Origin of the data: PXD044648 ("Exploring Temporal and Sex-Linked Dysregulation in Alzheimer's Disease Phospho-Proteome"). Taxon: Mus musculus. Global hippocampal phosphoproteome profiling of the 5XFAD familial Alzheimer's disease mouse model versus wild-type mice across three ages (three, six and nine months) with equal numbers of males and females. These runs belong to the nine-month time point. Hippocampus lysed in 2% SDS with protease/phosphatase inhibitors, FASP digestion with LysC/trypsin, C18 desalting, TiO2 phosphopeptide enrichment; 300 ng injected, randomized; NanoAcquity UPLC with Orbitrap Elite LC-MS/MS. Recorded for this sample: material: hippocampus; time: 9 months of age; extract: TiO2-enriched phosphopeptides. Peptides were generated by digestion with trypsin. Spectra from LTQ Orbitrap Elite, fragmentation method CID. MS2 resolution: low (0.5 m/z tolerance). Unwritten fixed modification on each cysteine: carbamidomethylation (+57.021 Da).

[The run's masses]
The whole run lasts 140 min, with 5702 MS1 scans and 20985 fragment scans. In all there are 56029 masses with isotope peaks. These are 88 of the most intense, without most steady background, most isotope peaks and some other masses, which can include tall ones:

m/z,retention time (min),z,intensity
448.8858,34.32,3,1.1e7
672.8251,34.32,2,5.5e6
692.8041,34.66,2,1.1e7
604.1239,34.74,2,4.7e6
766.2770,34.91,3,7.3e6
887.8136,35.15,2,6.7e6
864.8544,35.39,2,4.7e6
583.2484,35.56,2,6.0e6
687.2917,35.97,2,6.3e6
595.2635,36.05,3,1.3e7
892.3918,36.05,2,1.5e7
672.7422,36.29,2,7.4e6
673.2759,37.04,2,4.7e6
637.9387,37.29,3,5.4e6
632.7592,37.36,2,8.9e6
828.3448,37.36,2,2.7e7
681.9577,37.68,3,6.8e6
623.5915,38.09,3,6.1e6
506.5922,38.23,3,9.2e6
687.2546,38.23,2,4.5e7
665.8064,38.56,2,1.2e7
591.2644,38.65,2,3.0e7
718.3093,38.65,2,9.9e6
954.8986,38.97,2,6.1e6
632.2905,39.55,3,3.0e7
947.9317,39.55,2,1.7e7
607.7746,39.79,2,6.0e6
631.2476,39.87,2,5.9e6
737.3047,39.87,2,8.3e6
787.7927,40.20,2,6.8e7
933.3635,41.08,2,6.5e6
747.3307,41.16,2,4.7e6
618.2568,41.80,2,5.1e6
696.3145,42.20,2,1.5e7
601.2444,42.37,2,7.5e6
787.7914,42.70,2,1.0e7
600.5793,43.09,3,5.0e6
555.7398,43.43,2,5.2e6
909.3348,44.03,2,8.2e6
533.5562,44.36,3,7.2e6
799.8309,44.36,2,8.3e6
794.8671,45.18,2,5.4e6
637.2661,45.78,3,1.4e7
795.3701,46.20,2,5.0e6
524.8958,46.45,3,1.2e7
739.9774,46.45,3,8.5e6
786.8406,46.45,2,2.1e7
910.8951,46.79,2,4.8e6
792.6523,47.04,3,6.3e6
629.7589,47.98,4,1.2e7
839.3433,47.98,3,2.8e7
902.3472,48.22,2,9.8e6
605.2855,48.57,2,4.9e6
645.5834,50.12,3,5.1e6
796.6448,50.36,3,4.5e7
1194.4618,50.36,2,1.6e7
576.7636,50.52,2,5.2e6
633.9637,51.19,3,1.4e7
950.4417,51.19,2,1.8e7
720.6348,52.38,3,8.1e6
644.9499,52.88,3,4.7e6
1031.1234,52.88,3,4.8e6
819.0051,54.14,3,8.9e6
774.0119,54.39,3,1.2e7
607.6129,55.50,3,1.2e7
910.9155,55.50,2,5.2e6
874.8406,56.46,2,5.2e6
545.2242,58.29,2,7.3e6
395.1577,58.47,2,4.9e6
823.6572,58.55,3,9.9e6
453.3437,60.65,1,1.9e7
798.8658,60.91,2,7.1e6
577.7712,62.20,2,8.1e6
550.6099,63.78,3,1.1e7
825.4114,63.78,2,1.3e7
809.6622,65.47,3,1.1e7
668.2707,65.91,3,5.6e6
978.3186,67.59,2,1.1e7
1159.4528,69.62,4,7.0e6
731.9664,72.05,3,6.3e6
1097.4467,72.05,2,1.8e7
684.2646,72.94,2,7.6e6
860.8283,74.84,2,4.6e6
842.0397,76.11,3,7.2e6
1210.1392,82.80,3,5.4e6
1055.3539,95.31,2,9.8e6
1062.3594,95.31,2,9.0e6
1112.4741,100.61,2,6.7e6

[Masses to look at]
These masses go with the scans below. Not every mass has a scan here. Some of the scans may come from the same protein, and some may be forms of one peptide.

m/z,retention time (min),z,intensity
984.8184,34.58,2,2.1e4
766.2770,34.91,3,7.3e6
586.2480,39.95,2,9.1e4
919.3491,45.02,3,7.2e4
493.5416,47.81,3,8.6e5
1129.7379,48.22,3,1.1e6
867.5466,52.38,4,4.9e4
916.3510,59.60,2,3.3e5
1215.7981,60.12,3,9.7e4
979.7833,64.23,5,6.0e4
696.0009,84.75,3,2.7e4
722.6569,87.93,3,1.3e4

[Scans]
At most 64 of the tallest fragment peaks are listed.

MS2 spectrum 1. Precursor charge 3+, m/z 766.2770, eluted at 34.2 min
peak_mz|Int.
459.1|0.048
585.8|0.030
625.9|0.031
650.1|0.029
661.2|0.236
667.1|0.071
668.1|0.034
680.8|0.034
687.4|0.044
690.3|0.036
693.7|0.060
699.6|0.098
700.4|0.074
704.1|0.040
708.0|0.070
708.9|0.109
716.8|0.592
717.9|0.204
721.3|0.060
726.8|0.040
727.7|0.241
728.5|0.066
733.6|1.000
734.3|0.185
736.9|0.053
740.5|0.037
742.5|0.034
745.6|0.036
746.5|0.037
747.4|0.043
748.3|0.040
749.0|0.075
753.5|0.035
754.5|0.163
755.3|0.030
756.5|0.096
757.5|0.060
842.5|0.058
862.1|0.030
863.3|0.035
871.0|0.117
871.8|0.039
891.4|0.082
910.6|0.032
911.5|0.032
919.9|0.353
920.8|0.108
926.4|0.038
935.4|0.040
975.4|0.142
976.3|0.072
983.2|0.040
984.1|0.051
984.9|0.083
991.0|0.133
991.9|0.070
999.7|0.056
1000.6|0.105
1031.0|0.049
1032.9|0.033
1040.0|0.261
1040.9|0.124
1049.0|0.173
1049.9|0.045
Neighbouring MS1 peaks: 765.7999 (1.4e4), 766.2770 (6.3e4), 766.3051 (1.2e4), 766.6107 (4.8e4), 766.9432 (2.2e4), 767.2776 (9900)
Ions assigned: 459.1 (b4), 699.6 (y18³⁺), 733.6 (p-H3PO4³⁺), 871.0 (y16-H3PO4²⁺), 891.4 (y15²⁺), 919.9 (y16²⁺), 975.4 (y17-H2O²⁺), 1040.0 (y18-H2O²⁺), 1049.0 (y18²⁺)
Rank 1: AEEEGGS[Phospho]EEEGSDRS[Phospho]PQESK
Confidence: very low, 35%
Competing matches: AEEEGGSEEEGS[Phospho]DRS[Phospho]PQESK (very low, 25%); AEEEGGS[Phospho]EEEGSDRSPQES[Phospho]K (very low, 15%); AEEEGGSEEEGS[Phospho]DRSPQES[Phospho]K (very low, 10%)
The doubt is over which residue is modified.
Protein: Neurofilament medium polypeptide (Nefm, P08553)

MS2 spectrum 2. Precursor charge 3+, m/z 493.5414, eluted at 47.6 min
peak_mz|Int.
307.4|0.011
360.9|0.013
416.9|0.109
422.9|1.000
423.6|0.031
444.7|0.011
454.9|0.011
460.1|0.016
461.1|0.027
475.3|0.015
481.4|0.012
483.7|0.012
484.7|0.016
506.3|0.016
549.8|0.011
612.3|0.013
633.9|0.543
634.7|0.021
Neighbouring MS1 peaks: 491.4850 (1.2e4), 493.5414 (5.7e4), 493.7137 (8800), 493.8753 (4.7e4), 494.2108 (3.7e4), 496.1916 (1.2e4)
Ions assigned: no assignments
Rank 1: unknown

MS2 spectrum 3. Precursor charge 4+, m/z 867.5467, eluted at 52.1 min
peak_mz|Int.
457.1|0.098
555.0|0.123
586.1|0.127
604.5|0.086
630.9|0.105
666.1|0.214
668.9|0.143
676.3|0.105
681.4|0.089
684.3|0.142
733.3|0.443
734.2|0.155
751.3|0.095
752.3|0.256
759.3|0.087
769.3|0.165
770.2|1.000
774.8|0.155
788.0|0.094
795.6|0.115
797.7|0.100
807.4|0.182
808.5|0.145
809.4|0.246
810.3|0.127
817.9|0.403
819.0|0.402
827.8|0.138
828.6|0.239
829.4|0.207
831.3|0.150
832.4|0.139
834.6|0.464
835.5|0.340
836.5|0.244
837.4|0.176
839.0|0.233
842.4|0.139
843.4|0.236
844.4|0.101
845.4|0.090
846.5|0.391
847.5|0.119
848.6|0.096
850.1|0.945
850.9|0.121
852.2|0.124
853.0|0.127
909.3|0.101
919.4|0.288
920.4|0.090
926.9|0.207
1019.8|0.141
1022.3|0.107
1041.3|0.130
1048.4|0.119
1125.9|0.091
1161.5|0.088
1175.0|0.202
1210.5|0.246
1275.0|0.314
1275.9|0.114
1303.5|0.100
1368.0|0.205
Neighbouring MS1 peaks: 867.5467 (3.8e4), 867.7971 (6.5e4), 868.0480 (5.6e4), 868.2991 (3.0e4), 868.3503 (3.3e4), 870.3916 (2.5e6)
Ions assigned: 668.9 (b11²⁺), 676.3 (y6), 684.3 (b12-H3PO4²⁺), 733.3 (y7), 734.2 (y7 isotope), 759.3 (y15-H3PO4²⁺), 843.4 (p-H3PO4⁴⁺), 919.4 (y9), 920.4 (y9 isotope), 926.9 (b15²⁺), 1019.8 (b17²⁺), 1022.3 (b8), 1048.4 (y10), 1125.9 (b19-H3PO4²⁺), 1161.5 (b20-H3PO4²⁺), 1175.0 (b19²⁺), 1210.5 (b20²⁺), 1275.0 (b21²⁺), 1303.5 (b22²⁺), 1368.0 (b23²⁺)
Rank 1: EGS[Phospho]S[Phospho]EKDEGEQEEEEGET[Phospho]EAEGEGEEAEAK
Confidence: moderate, 80%
Competing matches: none of these (very low, 20%)
Protein: Neurofilament medium polypeptide (Nefm, P08553), if the peptide is right

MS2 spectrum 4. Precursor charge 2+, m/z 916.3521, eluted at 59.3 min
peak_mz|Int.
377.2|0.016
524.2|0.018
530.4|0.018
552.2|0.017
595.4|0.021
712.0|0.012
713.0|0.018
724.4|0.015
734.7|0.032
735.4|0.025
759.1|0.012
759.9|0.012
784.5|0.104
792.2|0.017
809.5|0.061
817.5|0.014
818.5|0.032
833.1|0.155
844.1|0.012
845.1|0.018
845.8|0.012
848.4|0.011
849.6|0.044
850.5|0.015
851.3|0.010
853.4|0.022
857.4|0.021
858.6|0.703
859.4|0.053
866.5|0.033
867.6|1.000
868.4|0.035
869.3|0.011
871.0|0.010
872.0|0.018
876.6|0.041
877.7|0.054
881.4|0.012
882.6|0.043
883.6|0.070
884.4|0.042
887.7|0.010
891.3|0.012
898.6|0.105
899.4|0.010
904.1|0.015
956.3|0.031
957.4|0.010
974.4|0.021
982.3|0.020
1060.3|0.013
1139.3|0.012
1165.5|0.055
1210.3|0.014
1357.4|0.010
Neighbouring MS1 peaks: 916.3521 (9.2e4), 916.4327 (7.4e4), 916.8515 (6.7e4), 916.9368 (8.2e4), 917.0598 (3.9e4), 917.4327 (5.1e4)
Ions assigned: 595.4 (y5), 853.4 (y7), 867.6 (p-H3PO4²⁺), 881.4 (b8-H3PO4), 1210.3 (b11-H3PO4), 1357.4 (b12-H3PO4)
Rank 1: VVS[Phospho]STS[Phospho]EEEEAFTEK
Confidence: very low, 35%
Competing matches: VVSS[Phospho]TS[Phospho]EEEEAFTEK (very low, 20%); VVS[Phospho]S[Phospho]TSEEEEAFTEK (very low, 15%); VVS[Phospho]ST[Phospho]SEEEEAFTEK (very low, 10%); none of these (very low, 20%)
The doubt is over which residue is modified.
Protein: Oxidation resistance protein 1 (Oxr1, E9Q0A7)

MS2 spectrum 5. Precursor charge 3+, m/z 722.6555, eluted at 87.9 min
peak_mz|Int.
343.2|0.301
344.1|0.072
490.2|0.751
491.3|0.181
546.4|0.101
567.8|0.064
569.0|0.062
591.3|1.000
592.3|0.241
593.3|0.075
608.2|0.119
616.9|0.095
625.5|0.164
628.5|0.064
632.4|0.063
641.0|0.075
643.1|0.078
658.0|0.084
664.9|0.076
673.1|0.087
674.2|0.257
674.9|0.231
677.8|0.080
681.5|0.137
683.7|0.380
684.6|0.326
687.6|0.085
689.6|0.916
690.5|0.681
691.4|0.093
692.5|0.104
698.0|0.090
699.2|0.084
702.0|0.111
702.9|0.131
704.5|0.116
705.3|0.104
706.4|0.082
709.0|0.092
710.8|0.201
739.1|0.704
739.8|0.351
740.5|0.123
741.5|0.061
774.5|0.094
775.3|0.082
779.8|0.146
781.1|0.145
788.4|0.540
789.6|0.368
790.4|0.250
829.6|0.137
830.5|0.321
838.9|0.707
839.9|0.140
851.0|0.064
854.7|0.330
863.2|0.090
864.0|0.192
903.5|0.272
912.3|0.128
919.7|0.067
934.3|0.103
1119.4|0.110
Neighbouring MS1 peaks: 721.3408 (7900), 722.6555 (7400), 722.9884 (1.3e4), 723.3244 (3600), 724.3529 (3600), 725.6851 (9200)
Ions assigned: 343.2 (y3), 490.2 (y4), 491.3 (y4 isotope), 567.8 (b11-H3PO4²⁺), 591.3 (y5), 592.3 (y5 isotope), 616.9 (b11²⁺), 625.5 (b12-H3PO4²⁺), 674.2 (b12²⁺), 681.5 (y12²⁺), 739.1 (b13²⁺), 739.8 (b14-H3PO4²⁺), 788.4 (b14²⁺), 838.9 (b15²⁺), 851.0 (y15²⁺), 903.5 (b16-H2O²⁺), 912.3 (b16²⁺ or b17-H3PO4²⁺), 934.3 (y8), 1119.4 (b10)
Rank 1: KGS[Phospho]IS[Phospho]DGSNILDEVTFPAR
Confidence: low, 50%
Competing matches: KGS[Phospho]ISDGS[Phospho]NILDEVTFPAR (very low, 25%); KGSIS[Phospho]DGS[Phospho]NILDEVTFPAR (very low, 20%)
The doubt is over which residue is modified.
Protein: Membrane protein MLC1 (Mlc1, Q8VHK5)

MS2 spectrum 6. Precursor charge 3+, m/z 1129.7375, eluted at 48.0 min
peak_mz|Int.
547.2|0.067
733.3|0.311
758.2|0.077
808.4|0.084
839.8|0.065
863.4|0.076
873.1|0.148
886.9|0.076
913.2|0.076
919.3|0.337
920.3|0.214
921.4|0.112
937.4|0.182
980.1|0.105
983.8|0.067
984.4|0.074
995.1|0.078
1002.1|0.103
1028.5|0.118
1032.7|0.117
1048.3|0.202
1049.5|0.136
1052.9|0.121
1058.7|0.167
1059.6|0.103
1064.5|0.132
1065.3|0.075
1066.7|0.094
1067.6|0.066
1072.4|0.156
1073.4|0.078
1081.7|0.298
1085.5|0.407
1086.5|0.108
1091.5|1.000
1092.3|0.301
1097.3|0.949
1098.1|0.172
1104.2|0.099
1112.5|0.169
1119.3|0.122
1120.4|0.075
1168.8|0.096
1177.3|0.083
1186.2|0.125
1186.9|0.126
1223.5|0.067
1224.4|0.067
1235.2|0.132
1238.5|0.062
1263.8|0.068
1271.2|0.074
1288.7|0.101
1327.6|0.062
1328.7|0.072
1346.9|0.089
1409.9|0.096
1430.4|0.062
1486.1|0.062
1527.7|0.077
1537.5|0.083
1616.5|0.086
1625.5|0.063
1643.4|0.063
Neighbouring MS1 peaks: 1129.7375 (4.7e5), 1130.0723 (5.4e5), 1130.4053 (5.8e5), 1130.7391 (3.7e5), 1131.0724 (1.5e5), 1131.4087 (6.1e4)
Ions assigned: 547.2 (y5), 733.3 (y7), 808.4 (y15²⁺), 873.1 (y16²⁺), 886.9 (b15²⁺), 919.3 (y9), 920.3 (y9 isotope), 937.4 (y17²⁺), 980.1 (b17²⁺), 1002.1 (y18²⁺), 1048.3 (y10), 1049.5 (y10 isotope), 1066.7 (y19²⁺), 1081.7 (y20-H3PO4²⁺), 1097.3 (p-H3PO4³⁺), 1119.3 (y11), 1120.4 (y11 isotope), 1186.2 (b21-H3PO4²⁺ or y21-H2O²⁺), 1223.5 (y22²⁺), 1235.2 (b21²⁺), 1238.5 (b11-H2O), 1409.9 (y25²⁺), 1625.5 (b14-H2O), 1643.4 (b14)
Rank 1: EGS[Phospho]SEKDEGEQEEEEGET[Phospho]EAEGEGEEAEAK
Confidence: low, 50%
Competing matches: EGSS[Phospho]EKDEGEQEEEEGET[Phospho]EAEGEGEEAEAK (low, 45%)
The doubt is over which residue is modified.
Protein: Neurofilament medium polypeptide (Nefm, P08553)

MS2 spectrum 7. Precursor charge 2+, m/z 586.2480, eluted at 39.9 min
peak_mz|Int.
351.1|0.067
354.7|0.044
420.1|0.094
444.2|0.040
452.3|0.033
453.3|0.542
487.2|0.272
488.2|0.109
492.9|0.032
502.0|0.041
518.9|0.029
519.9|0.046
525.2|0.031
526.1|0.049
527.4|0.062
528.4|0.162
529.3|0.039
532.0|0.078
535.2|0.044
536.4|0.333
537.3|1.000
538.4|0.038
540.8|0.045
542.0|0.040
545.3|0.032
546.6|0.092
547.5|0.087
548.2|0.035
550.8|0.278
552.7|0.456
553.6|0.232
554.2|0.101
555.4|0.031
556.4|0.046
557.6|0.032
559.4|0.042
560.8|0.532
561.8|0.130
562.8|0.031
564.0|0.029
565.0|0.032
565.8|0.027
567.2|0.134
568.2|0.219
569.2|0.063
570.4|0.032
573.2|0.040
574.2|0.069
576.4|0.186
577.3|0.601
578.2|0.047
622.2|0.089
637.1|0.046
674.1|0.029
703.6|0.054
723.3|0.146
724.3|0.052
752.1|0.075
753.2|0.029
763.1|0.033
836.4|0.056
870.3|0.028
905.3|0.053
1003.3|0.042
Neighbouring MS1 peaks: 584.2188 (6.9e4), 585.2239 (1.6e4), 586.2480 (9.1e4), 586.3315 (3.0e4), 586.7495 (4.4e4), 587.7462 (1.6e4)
Ions assigned: 351.1 (b4-H3PO4), 420.1 (y4), 452.3 (b5-H3PO4), 453.3 (y9-H3PO4²⁺), 535.2 (y5), 537.3 (p-H3PO4²⁺), 550.8 (y10²⁺), 577.3 (p-H2O²⁺), 622.2 (y6), 637.1 (b6), 723.3 (y7), 752.1 (b7), 753.2 (b7 isotope), 836.4 (y8), 870.3 (b9-H3PO4), 905.3 (y9-H3PO4), 1003.3 (y9)
Rank 1: APS[Phospho]LTSDSEGK
Confidence: very high, 99%
Protein: Protein transport protein Sec16A (Sec16a, E9QAT4)

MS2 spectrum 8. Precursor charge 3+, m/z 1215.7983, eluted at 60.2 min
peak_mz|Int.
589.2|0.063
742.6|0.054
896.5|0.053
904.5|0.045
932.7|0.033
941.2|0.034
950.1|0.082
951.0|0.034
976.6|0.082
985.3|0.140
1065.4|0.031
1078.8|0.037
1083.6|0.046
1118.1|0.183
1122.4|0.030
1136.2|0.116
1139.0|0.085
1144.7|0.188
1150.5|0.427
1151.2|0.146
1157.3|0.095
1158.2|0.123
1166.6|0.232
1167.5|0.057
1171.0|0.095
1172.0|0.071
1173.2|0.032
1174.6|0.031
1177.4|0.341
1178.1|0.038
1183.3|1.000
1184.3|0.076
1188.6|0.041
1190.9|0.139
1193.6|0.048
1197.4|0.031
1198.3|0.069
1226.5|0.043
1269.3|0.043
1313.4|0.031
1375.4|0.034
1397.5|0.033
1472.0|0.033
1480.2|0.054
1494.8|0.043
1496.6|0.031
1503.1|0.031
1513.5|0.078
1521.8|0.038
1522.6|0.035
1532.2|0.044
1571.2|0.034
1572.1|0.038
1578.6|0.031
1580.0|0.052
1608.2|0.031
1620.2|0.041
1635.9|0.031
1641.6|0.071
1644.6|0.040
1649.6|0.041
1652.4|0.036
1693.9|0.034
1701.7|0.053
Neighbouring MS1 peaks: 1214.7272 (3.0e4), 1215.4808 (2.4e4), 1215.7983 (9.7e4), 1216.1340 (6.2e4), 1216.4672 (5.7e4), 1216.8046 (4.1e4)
Ions assigned: 589.2 (y5), 950.1 (b17²⁺), 976.6 (b18-H2O²⁺), 985.3 (b18²⁺), 1118.1 (y20-H3PO4²⁺), 1136.2 (b21²⁺), 1158.2 (y20-H2O²⁺ or y20-NH3²⁺), 1183.3 (p-H3PO4³⁺), 1190.9 (y31-H2O³⁺), 1313.4 (b12), 1375.4 (y11), 1480.2 (b27-H3PO4²⁺), 1494.8 (y26²⁺), 1496.6 (b14-NH3), 1503.1 (y27-H3PO4²⁺), 1513.5 (b14), 1578.6 (y14-H3PO4), 1641.6 (b15), 1644.6 (b30-H3PO4²⁺), 1649.6 (y15-H3PO4)
Rank 1: GQDNQDSSHQESSLQQEAGEDS[Phospho]VS[Phospho]S[Phospho]GETVELK
Confidence: low, 60%
Competing matches: GQDNQDSSHQESSLQQEAGEDS[Phospho]VS[Phospho]SGET[Phospho]VELK (very low, 5%); GQDNQDSSHQESSLQQEAGEDS[Phospho]VSS[Phospho]GET[Phospho]VELK (very low, 5%); GQDNQDSSHQESSLQQEAGEDSVS[Phospho]S[Phospho]GET[Phospho]VELK (very low, 5%); none of these (very low, 25%)
The doubt is over which residue is modified.
Protein: Oxidation resistance protein 1 (Oxr1, E9Q0A7)

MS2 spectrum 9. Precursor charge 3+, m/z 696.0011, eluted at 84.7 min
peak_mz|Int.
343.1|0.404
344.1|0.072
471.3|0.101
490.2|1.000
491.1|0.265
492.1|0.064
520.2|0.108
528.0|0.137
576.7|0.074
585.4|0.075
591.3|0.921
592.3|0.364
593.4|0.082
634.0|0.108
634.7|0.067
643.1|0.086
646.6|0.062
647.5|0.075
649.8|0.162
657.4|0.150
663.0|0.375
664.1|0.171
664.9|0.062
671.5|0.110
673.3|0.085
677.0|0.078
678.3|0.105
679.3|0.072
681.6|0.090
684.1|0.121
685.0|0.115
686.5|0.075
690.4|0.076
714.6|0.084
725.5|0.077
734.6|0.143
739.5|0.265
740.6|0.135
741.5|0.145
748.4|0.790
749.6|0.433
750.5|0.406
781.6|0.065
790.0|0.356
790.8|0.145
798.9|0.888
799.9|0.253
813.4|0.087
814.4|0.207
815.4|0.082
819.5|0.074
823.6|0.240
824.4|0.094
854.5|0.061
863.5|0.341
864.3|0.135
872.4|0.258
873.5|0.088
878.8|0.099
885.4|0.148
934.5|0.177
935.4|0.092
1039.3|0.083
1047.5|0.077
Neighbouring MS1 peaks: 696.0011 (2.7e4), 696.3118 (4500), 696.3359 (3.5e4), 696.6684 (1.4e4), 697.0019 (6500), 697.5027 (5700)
Ions assigned: 343.1 (y3), 471.3 (b10-H3PO4²⁺), 490.2 (y4), 491.1 (y4 isotope), 520.2 (b10²⁺), 528.0 (b11-H3PO4²⁺), 576.7 (b11²⁺), 585.4 (b12-H3PO4²⁺), 591.3 (y5), 592.3 (y5 isotope), 649.8 (b13-H3PO4²⁺), 663.0 (p-H3PO4³⁺), 673.3 (y6-NH3), 681.6 (y12²⁺), 690.4 (y6), 725.5 (b7), 739.5 (b14-H2O²⁺), 748.4 (b14²⁺), 790.0 (b15-H2O²⁺), 798.9 (b15²⁺), 819.5 (y7), 823.6 (b16-H3PO4²⁺), 863.5 (b16-H2O²⁺), 872.4 (b16²⁺ or b17-H3PO4²⁺), 934.5 (y8), 935.4 (y8 isotope), 1039.3 (b10), 1047.5 (y9)
Rank 1: KGSIS[Phospho]DGSNILDEVTFPAR
Confidence: low, 45%
Competing matches: KGS[Phospho]ISDGSNILDEVTFPAR (low, 45%); KGSISDGS[Phospho]NILDEVTFPAR (very low, 10%)
The doubt is over which residue is modified.
Protein: Membrane protein MLC1 (Mlc1, Q8VHK5)

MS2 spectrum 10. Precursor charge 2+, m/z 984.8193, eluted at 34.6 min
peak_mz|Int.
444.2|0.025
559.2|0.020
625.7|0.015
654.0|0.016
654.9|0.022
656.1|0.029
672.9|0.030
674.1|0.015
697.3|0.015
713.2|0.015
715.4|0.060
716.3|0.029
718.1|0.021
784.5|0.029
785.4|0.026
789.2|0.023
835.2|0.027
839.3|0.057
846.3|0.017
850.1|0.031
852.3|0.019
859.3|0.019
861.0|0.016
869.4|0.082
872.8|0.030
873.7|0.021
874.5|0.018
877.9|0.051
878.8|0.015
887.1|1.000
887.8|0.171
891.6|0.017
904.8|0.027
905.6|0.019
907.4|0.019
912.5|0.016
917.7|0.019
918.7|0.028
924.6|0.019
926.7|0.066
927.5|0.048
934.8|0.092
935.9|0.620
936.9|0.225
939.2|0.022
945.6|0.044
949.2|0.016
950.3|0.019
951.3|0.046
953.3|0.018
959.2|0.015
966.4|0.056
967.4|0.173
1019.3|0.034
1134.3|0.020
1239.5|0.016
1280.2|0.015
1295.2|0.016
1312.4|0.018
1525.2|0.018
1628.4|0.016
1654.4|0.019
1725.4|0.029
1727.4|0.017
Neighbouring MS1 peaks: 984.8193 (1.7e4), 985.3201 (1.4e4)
Ions assigned: 444.2 (y4), 559.2 (y5), 656.1 (y6-H2O), 789.2 (y7), 835.2 (b6), 852.3 (b7-H3PO4), 935.9 (p-H3PO4²⁺), 967.4 (b8-H3PO4), 1019.3 (y9), 1134.3 (y10), 1312.4 (b11-H3PO4), 1725.4 (b14)
Rank 1: KQES[Phospho]S[Phospho]DDDDDDDEAPK
Confidence: very high, 99%
Protein: Chromodomain-helicase-DNA-binding protein 2 (Chd2, E9PZM4)

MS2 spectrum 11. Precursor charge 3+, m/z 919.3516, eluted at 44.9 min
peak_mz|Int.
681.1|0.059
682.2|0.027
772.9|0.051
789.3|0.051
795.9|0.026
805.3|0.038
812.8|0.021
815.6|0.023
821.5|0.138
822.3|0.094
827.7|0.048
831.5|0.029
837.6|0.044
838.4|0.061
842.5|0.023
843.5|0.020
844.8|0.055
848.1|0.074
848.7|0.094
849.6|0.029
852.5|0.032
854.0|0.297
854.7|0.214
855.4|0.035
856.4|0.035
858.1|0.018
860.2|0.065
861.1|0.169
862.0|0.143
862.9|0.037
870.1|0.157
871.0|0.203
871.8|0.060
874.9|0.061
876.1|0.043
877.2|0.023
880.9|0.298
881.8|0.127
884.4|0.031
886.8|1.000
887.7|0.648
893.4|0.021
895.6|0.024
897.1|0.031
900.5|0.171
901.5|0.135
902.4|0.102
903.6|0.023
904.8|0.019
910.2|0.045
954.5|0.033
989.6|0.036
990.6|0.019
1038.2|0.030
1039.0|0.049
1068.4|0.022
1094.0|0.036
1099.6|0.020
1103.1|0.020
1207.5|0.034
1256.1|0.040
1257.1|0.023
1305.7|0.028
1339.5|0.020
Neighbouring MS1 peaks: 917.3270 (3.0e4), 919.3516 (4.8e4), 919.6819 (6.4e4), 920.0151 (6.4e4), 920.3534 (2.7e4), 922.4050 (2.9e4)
Ions assigned: 681.1 (b6), 682.2 (b6 isotope), 795.9 (b14-H3PO4²⁺), 821.5 (a8), 871.0 (y14²⁺ or b22³⁺), 886.8 (p-H3PO4³⁺), 1068.4 (y9)
Rank 1: DEHGLEPAS[Phospho]PRHS[Phospho]DNPS[Phospho]EEGEVK
Confidence: high, 90%
Protein: Chromodomain-helicase-DNA-binding protein 2 (Chd2, E9PZM4)

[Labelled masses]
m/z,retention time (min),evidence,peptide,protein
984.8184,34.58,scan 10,KQES[Phospho]S[Phospho]DDDDDDDEAPK,Chd2
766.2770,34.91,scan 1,AEEEGGS[Phospho]EEEGSDRS[Phospho]PQESK (site uncertain),Nefm
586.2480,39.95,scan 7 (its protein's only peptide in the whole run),APS[Phospho]LTSDSEGK,Sec16a (rests on one peptide)
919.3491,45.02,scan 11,DEHGLEPAS[Phospho]PRHS[Phospho]DNPS[Phospho]EEGEVK,Chd2
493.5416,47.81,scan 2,not assigned,-
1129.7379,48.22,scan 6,EGS[Phospho]SEKDEGEQEEEEGET[Phospho]EAEGEGEEAEAK (site uncertain),Nefm
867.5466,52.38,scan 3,EGS[Phospho]S[Phospho]EKDEGEQEEEEGET[Phospho]EAEGEGEEAEAK (uncertain),"Nefm, if the peptide is right"
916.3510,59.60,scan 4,VVS[Phospho]STS[Phospho]EEEEAFTEK (site uncertain),Oxr1
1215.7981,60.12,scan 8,GQDNQDSSHQESSLQQEAGEDS[Phospho]VS[Phospho]S[Phospho]GETVELK (site uncertain),Oxr1
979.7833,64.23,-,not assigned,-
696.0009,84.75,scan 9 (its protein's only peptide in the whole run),KGSIS[Phospho]DGSNILDEVTFPAR (site uncertain),Mlc1 (rests on one peptide)
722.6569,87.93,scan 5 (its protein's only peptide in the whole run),KGS[Phospho]IS[Phospho]DGSNILDEVTFPAR (site uncertain),Mlc1 (rests on one peptide)

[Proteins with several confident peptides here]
- Scans 1 and 6: 2 peptides of Neurofilament medium polypeptide (Nefm, P08553). These scans cover residues 548-577 and 709-728 of its 848 residues. Scan 3 may belong here too.
- Scans 4 and 8: 2 peptides of Oxidation resistance protein 1 (Oxr1, E9Q0A7). These scans cover residues 192-206 and 432-463 of its 832 residues.
- Scans 10 and 11: 2 peptides of Chromodomain-helicase-DNA-binding protein 2 (Chd2, E9PZM4). These scans cover residues 204-219 and 1357-1379 of its 1827 residues.